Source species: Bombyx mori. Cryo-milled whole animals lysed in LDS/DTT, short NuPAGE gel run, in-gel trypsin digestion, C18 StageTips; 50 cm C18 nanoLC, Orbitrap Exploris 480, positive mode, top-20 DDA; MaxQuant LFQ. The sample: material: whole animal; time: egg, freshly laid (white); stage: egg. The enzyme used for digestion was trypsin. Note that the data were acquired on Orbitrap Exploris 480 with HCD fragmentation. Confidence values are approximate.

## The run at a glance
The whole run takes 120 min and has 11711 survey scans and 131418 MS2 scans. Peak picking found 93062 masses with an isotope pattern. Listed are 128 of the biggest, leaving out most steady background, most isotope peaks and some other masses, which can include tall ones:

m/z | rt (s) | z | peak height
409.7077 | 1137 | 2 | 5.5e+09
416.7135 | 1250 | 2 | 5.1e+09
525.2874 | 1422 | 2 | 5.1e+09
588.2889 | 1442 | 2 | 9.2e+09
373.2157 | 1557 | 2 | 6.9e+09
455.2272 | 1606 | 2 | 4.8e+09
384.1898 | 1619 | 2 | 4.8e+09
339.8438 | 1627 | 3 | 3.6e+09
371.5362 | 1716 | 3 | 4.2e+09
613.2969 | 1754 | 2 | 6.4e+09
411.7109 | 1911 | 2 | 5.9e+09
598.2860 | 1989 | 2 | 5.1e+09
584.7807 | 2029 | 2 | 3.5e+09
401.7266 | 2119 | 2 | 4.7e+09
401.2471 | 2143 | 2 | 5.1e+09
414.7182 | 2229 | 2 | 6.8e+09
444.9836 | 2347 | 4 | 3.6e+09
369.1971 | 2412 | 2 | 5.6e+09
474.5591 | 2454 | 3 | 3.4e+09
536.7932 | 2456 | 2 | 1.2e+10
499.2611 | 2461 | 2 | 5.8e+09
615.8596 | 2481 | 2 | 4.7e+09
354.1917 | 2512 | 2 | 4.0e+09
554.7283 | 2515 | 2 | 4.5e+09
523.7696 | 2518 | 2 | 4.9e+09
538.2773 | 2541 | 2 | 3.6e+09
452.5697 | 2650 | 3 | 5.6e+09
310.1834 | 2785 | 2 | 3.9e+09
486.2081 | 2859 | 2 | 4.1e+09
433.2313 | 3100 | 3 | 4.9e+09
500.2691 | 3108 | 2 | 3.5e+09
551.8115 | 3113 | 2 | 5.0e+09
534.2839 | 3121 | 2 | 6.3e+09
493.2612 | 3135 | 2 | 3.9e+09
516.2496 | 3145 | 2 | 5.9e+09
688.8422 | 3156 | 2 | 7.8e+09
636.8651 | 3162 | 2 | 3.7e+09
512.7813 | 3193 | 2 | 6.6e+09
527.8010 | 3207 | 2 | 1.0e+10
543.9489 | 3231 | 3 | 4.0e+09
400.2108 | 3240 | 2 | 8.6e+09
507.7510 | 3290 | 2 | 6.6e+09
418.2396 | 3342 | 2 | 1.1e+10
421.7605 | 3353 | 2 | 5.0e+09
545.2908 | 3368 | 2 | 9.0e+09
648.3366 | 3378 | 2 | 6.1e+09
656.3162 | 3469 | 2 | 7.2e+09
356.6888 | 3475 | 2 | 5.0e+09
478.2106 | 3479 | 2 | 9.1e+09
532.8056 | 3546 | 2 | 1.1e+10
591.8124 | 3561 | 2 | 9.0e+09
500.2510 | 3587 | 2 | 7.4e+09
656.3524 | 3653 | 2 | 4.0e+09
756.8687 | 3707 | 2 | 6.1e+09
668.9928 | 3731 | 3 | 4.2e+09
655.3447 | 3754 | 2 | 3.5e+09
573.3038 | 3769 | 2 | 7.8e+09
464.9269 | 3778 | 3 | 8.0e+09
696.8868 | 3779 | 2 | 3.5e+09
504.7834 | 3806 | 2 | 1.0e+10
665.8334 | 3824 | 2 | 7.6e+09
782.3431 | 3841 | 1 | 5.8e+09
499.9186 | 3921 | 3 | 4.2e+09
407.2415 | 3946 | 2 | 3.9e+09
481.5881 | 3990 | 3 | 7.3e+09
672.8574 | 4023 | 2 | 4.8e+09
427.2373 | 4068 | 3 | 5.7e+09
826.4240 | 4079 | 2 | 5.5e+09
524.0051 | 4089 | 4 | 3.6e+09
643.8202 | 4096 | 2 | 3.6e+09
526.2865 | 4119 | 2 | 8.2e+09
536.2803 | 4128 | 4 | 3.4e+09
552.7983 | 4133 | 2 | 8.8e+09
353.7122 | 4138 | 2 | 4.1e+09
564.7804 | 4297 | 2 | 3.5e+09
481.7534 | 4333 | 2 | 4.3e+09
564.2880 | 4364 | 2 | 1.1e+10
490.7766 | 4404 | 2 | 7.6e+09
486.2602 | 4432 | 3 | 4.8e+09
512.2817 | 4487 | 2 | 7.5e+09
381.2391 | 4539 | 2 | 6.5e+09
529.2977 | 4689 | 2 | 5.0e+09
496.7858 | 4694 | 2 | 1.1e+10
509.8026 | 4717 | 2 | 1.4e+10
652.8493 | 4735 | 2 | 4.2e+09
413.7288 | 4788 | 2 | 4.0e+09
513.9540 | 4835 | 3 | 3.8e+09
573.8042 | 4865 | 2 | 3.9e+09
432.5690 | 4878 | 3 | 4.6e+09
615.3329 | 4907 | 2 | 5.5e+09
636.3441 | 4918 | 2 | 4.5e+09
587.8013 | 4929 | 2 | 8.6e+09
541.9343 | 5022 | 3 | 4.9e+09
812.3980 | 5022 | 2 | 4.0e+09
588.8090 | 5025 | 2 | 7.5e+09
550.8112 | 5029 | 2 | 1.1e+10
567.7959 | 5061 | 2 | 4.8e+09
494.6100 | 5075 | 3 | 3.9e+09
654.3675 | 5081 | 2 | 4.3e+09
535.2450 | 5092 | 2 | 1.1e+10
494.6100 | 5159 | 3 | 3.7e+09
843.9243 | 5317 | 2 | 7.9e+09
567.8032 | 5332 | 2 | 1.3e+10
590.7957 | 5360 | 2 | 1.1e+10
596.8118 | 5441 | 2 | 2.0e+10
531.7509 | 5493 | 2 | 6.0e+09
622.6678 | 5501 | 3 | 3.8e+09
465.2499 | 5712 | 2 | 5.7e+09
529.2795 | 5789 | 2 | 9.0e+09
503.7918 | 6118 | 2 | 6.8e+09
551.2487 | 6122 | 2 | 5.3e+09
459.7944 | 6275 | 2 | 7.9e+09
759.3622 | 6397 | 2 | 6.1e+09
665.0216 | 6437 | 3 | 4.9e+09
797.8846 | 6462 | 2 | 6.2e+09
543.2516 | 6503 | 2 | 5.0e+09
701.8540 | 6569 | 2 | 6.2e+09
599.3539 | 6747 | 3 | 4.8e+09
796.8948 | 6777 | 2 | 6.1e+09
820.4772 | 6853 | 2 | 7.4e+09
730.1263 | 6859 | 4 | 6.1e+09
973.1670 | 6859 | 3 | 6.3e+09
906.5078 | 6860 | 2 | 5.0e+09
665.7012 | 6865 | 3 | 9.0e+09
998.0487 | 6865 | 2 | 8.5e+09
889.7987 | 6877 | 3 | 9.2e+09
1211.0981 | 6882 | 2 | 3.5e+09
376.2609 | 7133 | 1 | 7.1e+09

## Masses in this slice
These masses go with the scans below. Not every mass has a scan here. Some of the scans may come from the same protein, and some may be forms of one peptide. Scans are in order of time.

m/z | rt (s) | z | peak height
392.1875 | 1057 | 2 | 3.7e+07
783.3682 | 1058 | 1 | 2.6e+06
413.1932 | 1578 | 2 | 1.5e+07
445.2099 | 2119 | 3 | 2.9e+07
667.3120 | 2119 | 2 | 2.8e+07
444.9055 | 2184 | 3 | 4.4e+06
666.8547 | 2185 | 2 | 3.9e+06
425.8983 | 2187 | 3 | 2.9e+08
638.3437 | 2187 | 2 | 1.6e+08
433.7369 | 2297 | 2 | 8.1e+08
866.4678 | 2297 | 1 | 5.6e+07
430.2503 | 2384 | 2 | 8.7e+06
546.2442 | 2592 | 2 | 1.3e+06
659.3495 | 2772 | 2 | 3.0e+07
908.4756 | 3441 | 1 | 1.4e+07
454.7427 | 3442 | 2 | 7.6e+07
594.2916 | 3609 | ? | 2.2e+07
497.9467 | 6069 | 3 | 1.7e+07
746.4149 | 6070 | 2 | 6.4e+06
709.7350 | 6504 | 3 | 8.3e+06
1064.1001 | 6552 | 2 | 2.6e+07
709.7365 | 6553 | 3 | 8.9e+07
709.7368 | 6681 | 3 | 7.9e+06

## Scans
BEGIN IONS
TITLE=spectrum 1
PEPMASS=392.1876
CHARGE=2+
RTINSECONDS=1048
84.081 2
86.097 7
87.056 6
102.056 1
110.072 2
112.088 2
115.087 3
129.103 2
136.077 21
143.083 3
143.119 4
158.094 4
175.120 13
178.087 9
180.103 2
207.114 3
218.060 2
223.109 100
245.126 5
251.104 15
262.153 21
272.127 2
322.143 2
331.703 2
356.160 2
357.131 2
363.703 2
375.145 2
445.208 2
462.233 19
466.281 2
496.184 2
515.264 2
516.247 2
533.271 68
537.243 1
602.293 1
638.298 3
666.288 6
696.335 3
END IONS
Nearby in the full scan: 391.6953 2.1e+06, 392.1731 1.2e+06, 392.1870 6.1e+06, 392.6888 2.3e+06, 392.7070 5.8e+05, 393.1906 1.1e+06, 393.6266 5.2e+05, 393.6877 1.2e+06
Match: SYAAESR
How sure: firm, 99%
Assignments: Imm-E = 102.056, Imm-R-NH3 = 112.088, internal AA-CO = 115.087, Imm-Y = 136.077, internal AA = 143.083, y1-NH3 = 158.094, y1 = 175.120, a2 = 223.109, y2-NH3 = 245.126, b2 = 251.104, y2 = 262.153, internal AAE = 272.127, b3 = 322.143, y4-NH3 = 445.208, y4 = 462.233, y5-H2O = 515.264, y5-NH3 = 516.247, y5 = 533.271, y6 = 696.335

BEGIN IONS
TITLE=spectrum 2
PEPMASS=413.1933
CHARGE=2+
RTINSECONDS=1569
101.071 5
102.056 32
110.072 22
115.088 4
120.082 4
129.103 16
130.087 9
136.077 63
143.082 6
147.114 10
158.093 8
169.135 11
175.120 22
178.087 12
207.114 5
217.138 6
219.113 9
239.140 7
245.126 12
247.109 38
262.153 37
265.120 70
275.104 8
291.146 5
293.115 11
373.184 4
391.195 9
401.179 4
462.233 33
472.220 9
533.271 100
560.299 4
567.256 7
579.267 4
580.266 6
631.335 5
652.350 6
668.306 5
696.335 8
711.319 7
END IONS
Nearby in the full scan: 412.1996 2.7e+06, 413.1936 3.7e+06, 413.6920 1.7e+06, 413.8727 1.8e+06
Compared with scan 1, this peptide measures about 42.01 Da heavier. Recurring here: scan 1's y1, y2, y4, y5 and y6. Moved by the same mass: scan 1's b2 to 293.115.
Match: [Acetyl]-SYAAESR
How sure: good, 90%
Assignments: a1 = 102.056, internal AA-CO = 115.088, Imm-Y = 136.077, internal AA = 143.082, y1-NH3 = 158.093, y1 = 175.120, y2-NH3 = 245.126, y2 = 262.153, a2 = 265.120, b2-H2O = 275.104, b2 = 293.115, y3-H2O = 373.184, y3 = 391.195, y4 = 462.233, y5 = 533.271, y6 = 696.335

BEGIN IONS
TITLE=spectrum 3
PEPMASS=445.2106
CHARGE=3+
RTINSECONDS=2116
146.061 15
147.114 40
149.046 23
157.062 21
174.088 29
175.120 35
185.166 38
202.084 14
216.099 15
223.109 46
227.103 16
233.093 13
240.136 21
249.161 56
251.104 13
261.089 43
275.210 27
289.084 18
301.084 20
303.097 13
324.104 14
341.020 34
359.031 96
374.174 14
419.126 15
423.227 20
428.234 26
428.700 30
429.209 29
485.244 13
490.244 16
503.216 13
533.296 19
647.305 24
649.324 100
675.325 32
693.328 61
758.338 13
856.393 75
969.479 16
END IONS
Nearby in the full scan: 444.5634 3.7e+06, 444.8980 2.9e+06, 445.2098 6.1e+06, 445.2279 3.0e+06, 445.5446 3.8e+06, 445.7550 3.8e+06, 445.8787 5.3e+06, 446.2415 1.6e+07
Match: NSYIYC[Carbamidomethyl]EEKK
How sure: firm, 99%
Assignments: y1 = 147.114, a2 = 174.088, b2 = 202.084, y2 = 275.210, internal C[Carbamidomethyl]EE = 419.126, y6++ = 428.700, y7++ = 485.244, y4 = 533.296, y5 = 693.328, y6 = 856.393, y7 = 969.479

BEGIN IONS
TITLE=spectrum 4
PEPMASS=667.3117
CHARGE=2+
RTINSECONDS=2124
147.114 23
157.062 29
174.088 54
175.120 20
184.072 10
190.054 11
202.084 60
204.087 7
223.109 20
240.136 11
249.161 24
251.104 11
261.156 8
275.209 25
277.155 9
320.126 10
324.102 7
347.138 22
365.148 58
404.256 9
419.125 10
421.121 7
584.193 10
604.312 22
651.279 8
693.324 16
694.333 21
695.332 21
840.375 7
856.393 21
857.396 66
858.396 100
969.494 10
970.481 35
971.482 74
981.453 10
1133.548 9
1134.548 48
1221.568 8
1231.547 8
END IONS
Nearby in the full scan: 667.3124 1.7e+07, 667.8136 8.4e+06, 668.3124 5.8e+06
Same neutral mass as scan 3, in a different charge state and at about the same time. Recurring here: that scan's b2, y1, y2, y5 and y6.
Match: NSYIYC[Carbamidomethyl]EEKK
How sure: firm, 99%
Assignments: y1 = 147.114, a2 = 174.088, b2-H2O = 184.072, b2 = 202.084, y2 = 275.209, b3-H2O = 347.138, b3 = 365.148, y3 = 404.256, internal C[Carbamidomethyl]EE = 419.125, y5 = 693.324, y6 = 856.393

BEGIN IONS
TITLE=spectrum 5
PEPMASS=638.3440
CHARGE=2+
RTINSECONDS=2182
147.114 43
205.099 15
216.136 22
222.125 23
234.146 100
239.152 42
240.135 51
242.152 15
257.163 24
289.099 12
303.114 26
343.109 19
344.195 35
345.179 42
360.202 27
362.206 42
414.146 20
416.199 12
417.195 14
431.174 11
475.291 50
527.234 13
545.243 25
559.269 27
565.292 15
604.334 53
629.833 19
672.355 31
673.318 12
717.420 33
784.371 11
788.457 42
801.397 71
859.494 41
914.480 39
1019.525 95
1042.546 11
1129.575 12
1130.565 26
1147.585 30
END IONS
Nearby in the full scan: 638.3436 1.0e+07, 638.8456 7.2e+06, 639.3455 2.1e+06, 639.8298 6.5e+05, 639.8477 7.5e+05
Match: KQC[Carbamidomethyl]AAIEIQSK
How sure: firm, 99%
Assignments: y1 = 147.114, y2-H2O = 216.136, y2 = 234.146, b2-H2O = 239.152, b2-NH3 = 240.135, internal IQ = 242.152, b2 = 257.163, internal QC[Carbamidomethyl] = 289.099, internal C[Carbamidomethyl]AA = 303.114, y3-H2O = 344.195, y3-NH3 = 345.179, y3 = 362.206, internal C[Carbamidomethyl]AAI = 416.199, b3 = 417.195, internal QC[Carbamidomethyl]AA = 431.174, y4 = 475.291, b5 = 559.269, b10++ = 565.292, y5 = 604.334, p-NH3++ = 629.833, b6 = 672.355, y6 = 717.420, b7-NH3 = 784.371, y7 = 788.457, b7 = 801.397, y8 = 859.494, b8 = 914.480, y9 = 1019.525, b9 = 1042.546, b10 = 1129.575, y10-NH3 = 1130.565, y10 = 1147.585

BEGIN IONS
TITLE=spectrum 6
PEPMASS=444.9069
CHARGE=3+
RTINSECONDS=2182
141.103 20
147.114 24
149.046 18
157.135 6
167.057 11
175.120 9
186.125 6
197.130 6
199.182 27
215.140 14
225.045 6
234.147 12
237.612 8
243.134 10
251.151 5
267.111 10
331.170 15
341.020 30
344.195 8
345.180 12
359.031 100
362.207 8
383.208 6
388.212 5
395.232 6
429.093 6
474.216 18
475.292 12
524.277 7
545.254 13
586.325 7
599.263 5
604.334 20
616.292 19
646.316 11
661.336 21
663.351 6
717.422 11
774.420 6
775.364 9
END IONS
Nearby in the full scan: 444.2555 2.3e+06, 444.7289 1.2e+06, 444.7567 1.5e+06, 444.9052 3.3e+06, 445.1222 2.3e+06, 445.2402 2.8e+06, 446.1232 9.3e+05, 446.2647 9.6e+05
Compared with scan 5, this peptide measures about 57.03 Da heavier. The peaks in common include that scan's y1, y2, y3, y4, y5 and y6. Moved by the same mass: that scan's b3 to 474.216, b5 to 616.292.
Match: K[Carbamidomethyl]QC[Carbamidomethyl]AAIEIQSK
How sure: tentative, 55%
Close rivals: [Carbamidomethyl]-KQC[Carbamidomethyl]AAIEIQSK - speculative, 35%
Too few site-determining ions to place the modification firmly.
Assignments, taking the likeliest candidate: y1 = 147.114, y2 = 234.147, b3++ = 237.612, y3-H2O = 344.195, y3-NH3 = 345.180, y3 = 362.207, b3 = 474.216, y4 = 475.292, b4 = 545.254, y5-H2O = 586.325, b5-NH3 = 599.263, y5 = 604.334, b5 = 616.292, y6 = 717.422

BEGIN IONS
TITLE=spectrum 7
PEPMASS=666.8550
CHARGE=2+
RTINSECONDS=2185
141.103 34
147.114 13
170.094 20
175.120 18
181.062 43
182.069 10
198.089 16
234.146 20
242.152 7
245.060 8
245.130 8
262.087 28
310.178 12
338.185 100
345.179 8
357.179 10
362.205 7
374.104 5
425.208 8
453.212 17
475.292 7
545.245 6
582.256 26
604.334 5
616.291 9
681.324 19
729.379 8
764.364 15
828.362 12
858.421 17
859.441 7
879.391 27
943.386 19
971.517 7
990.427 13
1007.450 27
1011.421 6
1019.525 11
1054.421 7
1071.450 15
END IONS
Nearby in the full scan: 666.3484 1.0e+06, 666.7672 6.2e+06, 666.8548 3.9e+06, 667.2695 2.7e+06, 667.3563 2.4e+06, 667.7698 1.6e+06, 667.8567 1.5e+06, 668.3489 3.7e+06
Against scan 5, this peptide measures about 57.02 Da heavier. Recurring here: that scan's y1, y2, y3, y4, y5 and y9. Moved by the same mass: scan 5's b5 to 616.291, b6 to 729.379, b7 to 858.421.
Match: K[Carbamidomethyl]QC[Carbamidomethyl]AAIEIQSK
How sure: fair, 70%
Assignments: y1 = 147.114, y2 = 234.146, y3-NH3 = 345.179, y3 = 362.205, y4 = 475.292, y5 = 604.334, b5 = 616.291, b6 = 729.379, b7 = 858.421, y9 = 1019.525

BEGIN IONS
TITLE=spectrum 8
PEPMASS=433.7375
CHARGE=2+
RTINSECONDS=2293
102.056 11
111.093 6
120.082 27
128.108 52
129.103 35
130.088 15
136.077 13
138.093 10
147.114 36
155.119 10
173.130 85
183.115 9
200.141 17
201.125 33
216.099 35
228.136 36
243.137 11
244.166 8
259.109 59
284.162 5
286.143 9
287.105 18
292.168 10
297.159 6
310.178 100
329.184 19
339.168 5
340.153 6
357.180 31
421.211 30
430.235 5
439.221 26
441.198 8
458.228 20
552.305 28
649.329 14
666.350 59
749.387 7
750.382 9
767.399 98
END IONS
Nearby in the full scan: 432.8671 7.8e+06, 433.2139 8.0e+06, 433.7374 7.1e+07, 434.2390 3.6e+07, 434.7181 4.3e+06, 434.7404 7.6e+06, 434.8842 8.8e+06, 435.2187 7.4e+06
Match: VTNLEYK
How sure: firm, 99%
Assignments: Imm-E = 102.056, y1-H2O = 129.103, y1-NH3 = 130.088, Imm-Y = 136.077, y1 = 147.114, a2 = 173.130, b2-H2O = 183.115, internal NL-CO = 200.141, b2 = 201.125, internal TN = 216.099, internal NL = 228.136, internal LE = 243.137, y2-H2O = 292.168, b3-H2O = 297.159, y2 = 310.178, internal TNL = 329.184, internal NLE-H2O = 339.168, internal NLE = 357.180, y3-H2O = 421.211, y3 = 439.221, internal TNLE = 458.228, y4 = 552.305, y5-NH3 = 649.329, y5 = 666.350, y6-H2O = 749.387, y6 = 767.399

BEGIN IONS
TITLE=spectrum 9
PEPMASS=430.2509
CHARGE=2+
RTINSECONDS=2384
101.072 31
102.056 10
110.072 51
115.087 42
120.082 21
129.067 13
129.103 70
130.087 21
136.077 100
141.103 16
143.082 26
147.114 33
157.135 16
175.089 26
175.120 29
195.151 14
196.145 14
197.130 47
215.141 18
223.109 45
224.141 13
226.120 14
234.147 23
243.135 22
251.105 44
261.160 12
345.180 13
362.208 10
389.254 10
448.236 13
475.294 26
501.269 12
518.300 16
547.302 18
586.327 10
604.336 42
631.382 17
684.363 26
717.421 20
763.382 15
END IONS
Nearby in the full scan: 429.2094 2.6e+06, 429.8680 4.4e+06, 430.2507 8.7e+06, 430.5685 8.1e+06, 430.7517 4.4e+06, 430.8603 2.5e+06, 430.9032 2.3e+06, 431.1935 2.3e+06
Against scan 5, this peptide measures about 416.19 Da lighter. The peaks in common include that scan's y1, y2, y3, y4, y5 and y6. Moved by the same mass: scan 5's b5 to 143.082 (b2 here).
Match: AAIEIQSK
How sure: firm, 99%
Assignments: Imm-Q = 101.072, Imm-E = 102.056, a2 = 115.087, y1-H2O = 129.103, y1-NH3 = 130.087, b2 = 143.082, y1 = 147.114, y2 = 234.147, y3-NH3 = 345.180, y3 = 362.208, y4 = 475.294, y5-H2O = 586.327, y5 = 604.336, y6 = 717.421

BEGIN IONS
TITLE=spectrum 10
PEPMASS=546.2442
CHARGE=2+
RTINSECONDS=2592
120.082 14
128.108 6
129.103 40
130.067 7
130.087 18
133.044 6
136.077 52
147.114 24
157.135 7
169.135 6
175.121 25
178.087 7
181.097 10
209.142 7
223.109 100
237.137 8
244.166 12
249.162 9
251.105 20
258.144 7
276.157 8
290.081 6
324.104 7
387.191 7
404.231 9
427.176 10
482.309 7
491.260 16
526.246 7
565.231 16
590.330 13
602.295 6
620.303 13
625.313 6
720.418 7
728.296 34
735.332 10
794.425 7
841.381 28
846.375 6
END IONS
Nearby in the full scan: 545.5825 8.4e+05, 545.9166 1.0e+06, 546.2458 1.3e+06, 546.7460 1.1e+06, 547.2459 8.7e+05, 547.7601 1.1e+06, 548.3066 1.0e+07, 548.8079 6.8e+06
Match: SYIYC[Carbamidomethyl]EEK
How sure: firm, 99%
Assignments: y1-H2O = 129.103, y1-NH3 = 130.087, Imm-C(cam) = 133.044, Imm-Y = 136.077, y1 = 147.114, a2 = 223.109, b2 = 251.105, y2-H2O = 258.144, y2 = 276.157, internal C[Carbamidomethyl]E = 290.081, internal YC[Carbamidomethyl] = 324.104, y3-H2O = 387.191, y4 = 565.231, y5 = 728.296, y6 = 841.381

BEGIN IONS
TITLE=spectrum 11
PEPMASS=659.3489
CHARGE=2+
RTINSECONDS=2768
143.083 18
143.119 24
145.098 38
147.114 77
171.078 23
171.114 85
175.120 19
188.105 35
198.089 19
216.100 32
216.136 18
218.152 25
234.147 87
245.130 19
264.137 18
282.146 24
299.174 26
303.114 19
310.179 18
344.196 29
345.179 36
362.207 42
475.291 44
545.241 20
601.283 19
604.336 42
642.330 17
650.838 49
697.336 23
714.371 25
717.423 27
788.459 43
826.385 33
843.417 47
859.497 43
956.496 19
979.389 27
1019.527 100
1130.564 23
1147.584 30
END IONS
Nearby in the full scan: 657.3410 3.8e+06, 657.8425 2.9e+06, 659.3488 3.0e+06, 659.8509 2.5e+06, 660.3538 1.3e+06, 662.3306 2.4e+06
Compared with scan 5, the neutral mass is about 42.01 Da heavier. The peaks in common include that scan's y3, y4, y5, y6, y7, y8, y9 and y10. Shifted by that mass: scan 5's b2 to 299.174, b5 to 601.283, b6 to 714.371, b7 to 843.417, b8 to 956.496.
Match: [Acetyl]-KQC[Carbamidomethyl]AAIEIQSK
How sure: good, 90%
Assignments: internal AA = 143.083, a1 = 143.119, y1 = 147.114, b1 = 171.114, internal QS-CO = 188.105, internal QS-H2O = 198.089, internal QS = 216.100, y2-H2O = 216.136, y2 = 234.147, b2-NH3 = 282.146, b2 = 299.174, internal C[Carbamidomethyl]AA = 303.114, y3-H2O = 344.196, y3-NH3 = 345.179, y3 = 362.207, y4 = 475.291, b5 = 601.283, y5 = 604.336, p-NH3++ = 650.838, b6-NH3 = 697.336, b6 = 714.371, y6 = 717.423, y7 = 788.459, b7-NH3 = 826.385, b7 = 843.417, y8 = 859.497, b8 = 956.496, y9 = 1019.527, y10-NH3 = 1130.564, y10 = 1147.584

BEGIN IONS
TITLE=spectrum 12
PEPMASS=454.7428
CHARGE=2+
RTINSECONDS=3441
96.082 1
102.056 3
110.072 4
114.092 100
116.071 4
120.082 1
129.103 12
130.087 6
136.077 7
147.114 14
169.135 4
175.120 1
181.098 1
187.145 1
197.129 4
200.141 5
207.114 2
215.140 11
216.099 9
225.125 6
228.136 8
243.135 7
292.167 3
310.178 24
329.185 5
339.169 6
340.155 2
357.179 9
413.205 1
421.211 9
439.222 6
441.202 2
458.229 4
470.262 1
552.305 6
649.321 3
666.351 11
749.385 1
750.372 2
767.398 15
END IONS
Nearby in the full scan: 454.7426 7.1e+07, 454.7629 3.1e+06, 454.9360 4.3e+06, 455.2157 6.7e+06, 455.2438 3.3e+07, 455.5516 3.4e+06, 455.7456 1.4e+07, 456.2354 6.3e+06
Compared with scan 8, the neutral mass is about 42.01 Da heavier. Shared peaks include that scan's y1, y2, y3, y4, y5 and y6. Shifted by that mass: that scan's b2 to 243.135.
Match: [Acetyl]-VTNLEYK
How sure: good, 85%
Assignments: Imm-E = 102.056, a1 = 114.092, y1-H2O = 129.103, y1-NH3 = 130.087, Imm-Y = 136.077, y1 = 147.114, internal NL-CO = 200.141, a2 = 215.140, internal TN = 216.099, b2-H2O = 225.125, internal NL = 228.136, b2 = 243.135, y2-H2O = 292.167, y2 = 310.178, a3 = 329.185, b3-H2O = 339.169, b3-NH3 = 340.155, b3 = 357.179, y3-H2O = 421.211, y3 = 439.222, internal TNLE = 458.229, b4 = 470.262, y4 = 552.305, y5-NH3 = 649.321, y5 = 666.351, y6-H2O = 749.385, y6-NH3 = 750.372, y6 = 767.398

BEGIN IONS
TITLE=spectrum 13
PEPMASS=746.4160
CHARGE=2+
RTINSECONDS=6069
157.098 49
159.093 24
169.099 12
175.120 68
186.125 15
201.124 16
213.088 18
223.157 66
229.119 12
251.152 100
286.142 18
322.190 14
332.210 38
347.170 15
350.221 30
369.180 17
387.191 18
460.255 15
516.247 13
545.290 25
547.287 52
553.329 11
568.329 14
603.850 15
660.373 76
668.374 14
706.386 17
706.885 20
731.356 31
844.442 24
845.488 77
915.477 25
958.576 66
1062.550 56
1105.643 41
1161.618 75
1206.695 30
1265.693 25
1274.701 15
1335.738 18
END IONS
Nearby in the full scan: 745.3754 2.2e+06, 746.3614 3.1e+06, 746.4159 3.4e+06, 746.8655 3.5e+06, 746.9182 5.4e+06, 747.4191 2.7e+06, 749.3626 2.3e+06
Match: GVETFLK[Carbamidomethyl]LSLGDR
How sure: good, 90%
Assignments: b2 = 157.098, y1 = 175.120, internal LS = 201.124, internal VE = 229.119, b3 = 286.142, y3 = 347.170, b4-H2O = 369.180, b4 = 387.191, y4 = 460.255, b5-H2O = 516.247, y5 = 547.287, y9++ = 553.329, y10++ = 603.850, y6 = 660.373, y11++ = 668.374, y7 = 845.488, y8 = 958.576, y9 = 1105.643, y10 = 1206.695, y11 = 1335.738

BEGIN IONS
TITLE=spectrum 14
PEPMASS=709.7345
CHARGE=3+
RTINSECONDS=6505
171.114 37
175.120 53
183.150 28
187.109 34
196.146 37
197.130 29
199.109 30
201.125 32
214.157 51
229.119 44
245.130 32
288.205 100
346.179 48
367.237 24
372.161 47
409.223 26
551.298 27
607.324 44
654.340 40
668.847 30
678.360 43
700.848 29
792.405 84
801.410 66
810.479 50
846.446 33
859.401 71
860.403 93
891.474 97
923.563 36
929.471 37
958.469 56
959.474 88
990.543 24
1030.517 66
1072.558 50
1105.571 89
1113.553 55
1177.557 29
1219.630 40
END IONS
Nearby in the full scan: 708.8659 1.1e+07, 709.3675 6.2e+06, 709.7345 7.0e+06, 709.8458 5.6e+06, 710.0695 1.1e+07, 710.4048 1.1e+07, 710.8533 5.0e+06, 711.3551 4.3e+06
Match: IDLSKPGVIVN[Deamidated]VVNAGFDLR
How sure: firm, 99%
Assignments: y1 = 175.120, a2 = 201.125, b2 = 229.119, y2 = 288.205, internal PGVI = 367.237, y5 = 607.324, y6 = 678.360, y7 = 792.405, b8 = 810.479, y8 = 891.474, b9 = 923.563, y9 = 990.543, y10 = 1105.571

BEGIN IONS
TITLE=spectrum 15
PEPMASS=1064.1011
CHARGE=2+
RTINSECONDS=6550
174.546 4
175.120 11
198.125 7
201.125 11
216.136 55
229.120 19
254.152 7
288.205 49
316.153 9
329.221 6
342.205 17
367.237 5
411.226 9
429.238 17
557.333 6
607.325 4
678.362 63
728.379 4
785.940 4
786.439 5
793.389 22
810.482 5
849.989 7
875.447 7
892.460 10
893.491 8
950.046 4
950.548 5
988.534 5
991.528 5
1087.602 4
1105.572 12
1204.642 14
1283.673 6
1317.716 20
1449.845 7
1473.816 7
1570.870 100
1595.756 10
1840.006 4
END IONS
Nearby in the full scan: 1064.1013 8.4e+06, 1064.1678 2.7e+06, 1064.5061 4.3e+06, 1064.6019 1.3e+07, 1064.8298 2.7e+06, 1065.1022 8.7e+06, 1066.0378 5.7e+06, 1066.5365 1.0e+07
The same neutral mass as scan 14, at another charge. A modification may sit on another residue here, which would move the fragments between the two sites. The peaks in common include that scan's b2, b8, y1, y2, y5, y6 and y10.
Match: IDLSKPGVIVNVVN[Deamidated]AGFDLR
How sure: firm, 99%
Assignments: y1 = 175.120, internal SK-H2O = 198.125, a2 = 201.125, internal SK = 216.136, b2 = 229.120, internal PGV = 254.152, y2 = 288.205, internal DLS = 316.153, internal LSK = 329.221, b3 = 342.205, internal PGVI = 367.237, b4-H2O = 411.226, b4 = 429.238, b5 = 557.333, y5 = 607.325, y6 = 678.362, y15++ = 785.940, y15++ isotope = 786.439, y7 = 793.389, b8 = 810.482, y16++ = 849.989, y8 = 892.460, y18++ = 950.046, y18++ isotope = 950.548, y9 = 991.528, y10 = 1105.572, y11 = 1204.642, y12 = 1317.716, b14 = 1449.845, y14 = 1473.816, y15 = 1570.870, b18 = 1840.006

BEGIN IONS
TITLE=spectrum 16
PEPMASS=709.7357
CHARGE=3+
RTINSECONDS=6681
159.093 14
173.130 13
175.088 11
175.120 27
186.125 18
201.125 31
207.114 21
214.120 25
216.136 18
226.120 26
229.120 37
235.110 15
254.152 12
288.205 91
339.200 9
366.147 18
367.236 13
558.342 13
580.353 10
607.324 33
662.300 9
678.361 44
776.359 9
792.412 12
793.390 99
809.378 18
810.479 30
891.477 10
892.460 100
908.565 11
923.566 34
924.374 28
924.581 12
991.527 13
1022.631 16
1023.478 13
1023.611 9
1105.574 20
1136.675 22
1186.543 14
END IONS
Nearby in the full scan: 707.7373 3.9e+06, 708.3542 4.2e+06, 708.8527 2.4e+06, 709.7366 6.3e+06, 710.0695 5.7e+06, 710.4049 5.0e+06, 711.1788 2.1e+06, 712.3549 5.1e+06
The same neutral mass as scan 15, in a different charge state, but 2 min later. The peaks in common include that scan's y1, y2, y5, y6, y7, y8, y9 and y10.
Match: IDLSKPGVIVNVVN[Deamidated]AGFDLR
How sure: firm, 99%
Assignments: y1 = 175.120, internal VN-CO = 186.125, a2 = 201.125, internal VN = 214.120, internal SK = 216.136, b2 = 229.120, internal PGV = 254.152, y2 = 288.205, internal PGVI = 367.236, internal PGVIVN = 580.353, y5 = 607.324, y6 = 678.361, y7-NH3 = 776.359, y7 = 793.390, b8 = 810.479, y8 = 892.460, b9 = 923.566, y9 = 991.527, b10 = 1022.631, y10 = 1105.574, b11 = 1136.675

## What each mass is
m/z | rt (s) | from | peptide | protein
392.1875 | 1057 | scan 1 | SYAAESR | Apolipophorins (A0A8R2AKU9)
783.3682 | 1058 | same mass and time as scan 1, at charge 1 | SYAAESR | Apolipophorins (A0A8R2AKU9)
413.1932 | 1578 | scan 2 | [Acetyl]-SYAAESR | Apolipophorins (A0A8R2AKU9)
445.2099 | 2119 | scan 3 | NSYIYC[Carbamidomethyl]EEKK | Apolipophorins (A0A8R2AKU9)
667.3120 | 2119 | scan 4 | NSYIYC[Carbamidomethyl]EEKK | Apolipophorins (A0A8R2AKU9)
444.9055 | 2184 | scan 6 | K[Carbamidomethyl]QC[Carbamidomethyl]AAIEIQSK (site uncertain) | Apolipophorins (A0A8R2AKU9)
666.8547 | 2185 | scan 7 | K[Carbamidomethyl]QC[Carbamidomethyl]AAIEIQSK (uncertain) | Apolipophorins (A0A8R2AKU9), if the peptide is right
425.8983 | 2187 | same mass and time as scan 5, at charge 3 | KQC[Carbamidomethyl]AAIEIQSK | Apolipophorins (A0A8R2AKU9)
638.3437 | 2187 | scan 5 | KQC[Carbamidomethyl]AAIEIQSK | Apolipophorins (A0A8R2AKU9)
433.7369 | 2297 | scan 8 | VTNLEYK | Apolipophorins (A0A8R2AKU9)
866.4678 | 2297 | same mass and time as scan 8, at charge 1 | VTNLEYK | Apolipophorins (A0A8R2AKU9)
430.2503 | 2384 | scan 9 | AAIEIQSK | Apolipophorins (A0A8R2AKU9)
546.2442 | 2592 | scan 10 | SYIYC[Carbamidomethyl]EEK | Apolipophorins (A0A8R2AKU9)
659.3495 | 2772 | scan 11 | [Acetyl]-KQC[Carbamidomethyl]AAIEIQSK | Apolipophorins (A0A8R2AKU9)
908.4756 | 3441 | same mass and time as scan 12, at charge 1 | [Acetyl]-VTNLEYK | Apolipophorins (A0A8R2AKU9)
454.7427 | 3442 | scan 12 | [Acetyl]-VTNLEYK | Apolipophorins (A0A8R2AKU9)
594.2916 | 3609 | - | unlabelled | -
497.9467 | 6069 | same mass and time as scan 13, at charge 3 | GVETFLK[Carbamidomethyl]LSLGDR | Apolipophorins (A0A8R2AKU9)
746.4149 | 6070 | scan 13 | GVETFLK[Carbamidomethyl]LSLGDR | Apolipophorins (A0A8R2AKU9)
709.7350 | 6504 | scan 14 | IDLSKPGVIVN[Deamidated]VVNAGFDLR | Apolipophorins (A0A8R2AKU9)
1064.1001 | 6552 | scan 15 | IDLSKPGVIVNVVN[Deamidated]AGFDLR | Apolipophorins (A0A8R2AKU9)
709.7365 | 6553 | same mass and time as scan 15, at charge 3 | IDLSKPGVIVNVVN[Deamidated]AGFDLR | Apolipophorins (A0A8R2AKU9)
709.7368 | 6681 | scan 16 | IDLSKPGVIVNVVN[Deamidated]AGFDLR | Apolipophorins (A0A8R2AKU9)

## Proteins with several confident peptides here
- Scans 1, 2, 3, 4, 5, 6, 8, 9, 10, 11, 12, 13, 14, 15 and 16: 8 peptides of Apolipophorins (A0A8R2AKU9). These scans cover residues 2026-2092 of its 3314 residues. Scan 7 may belong here too.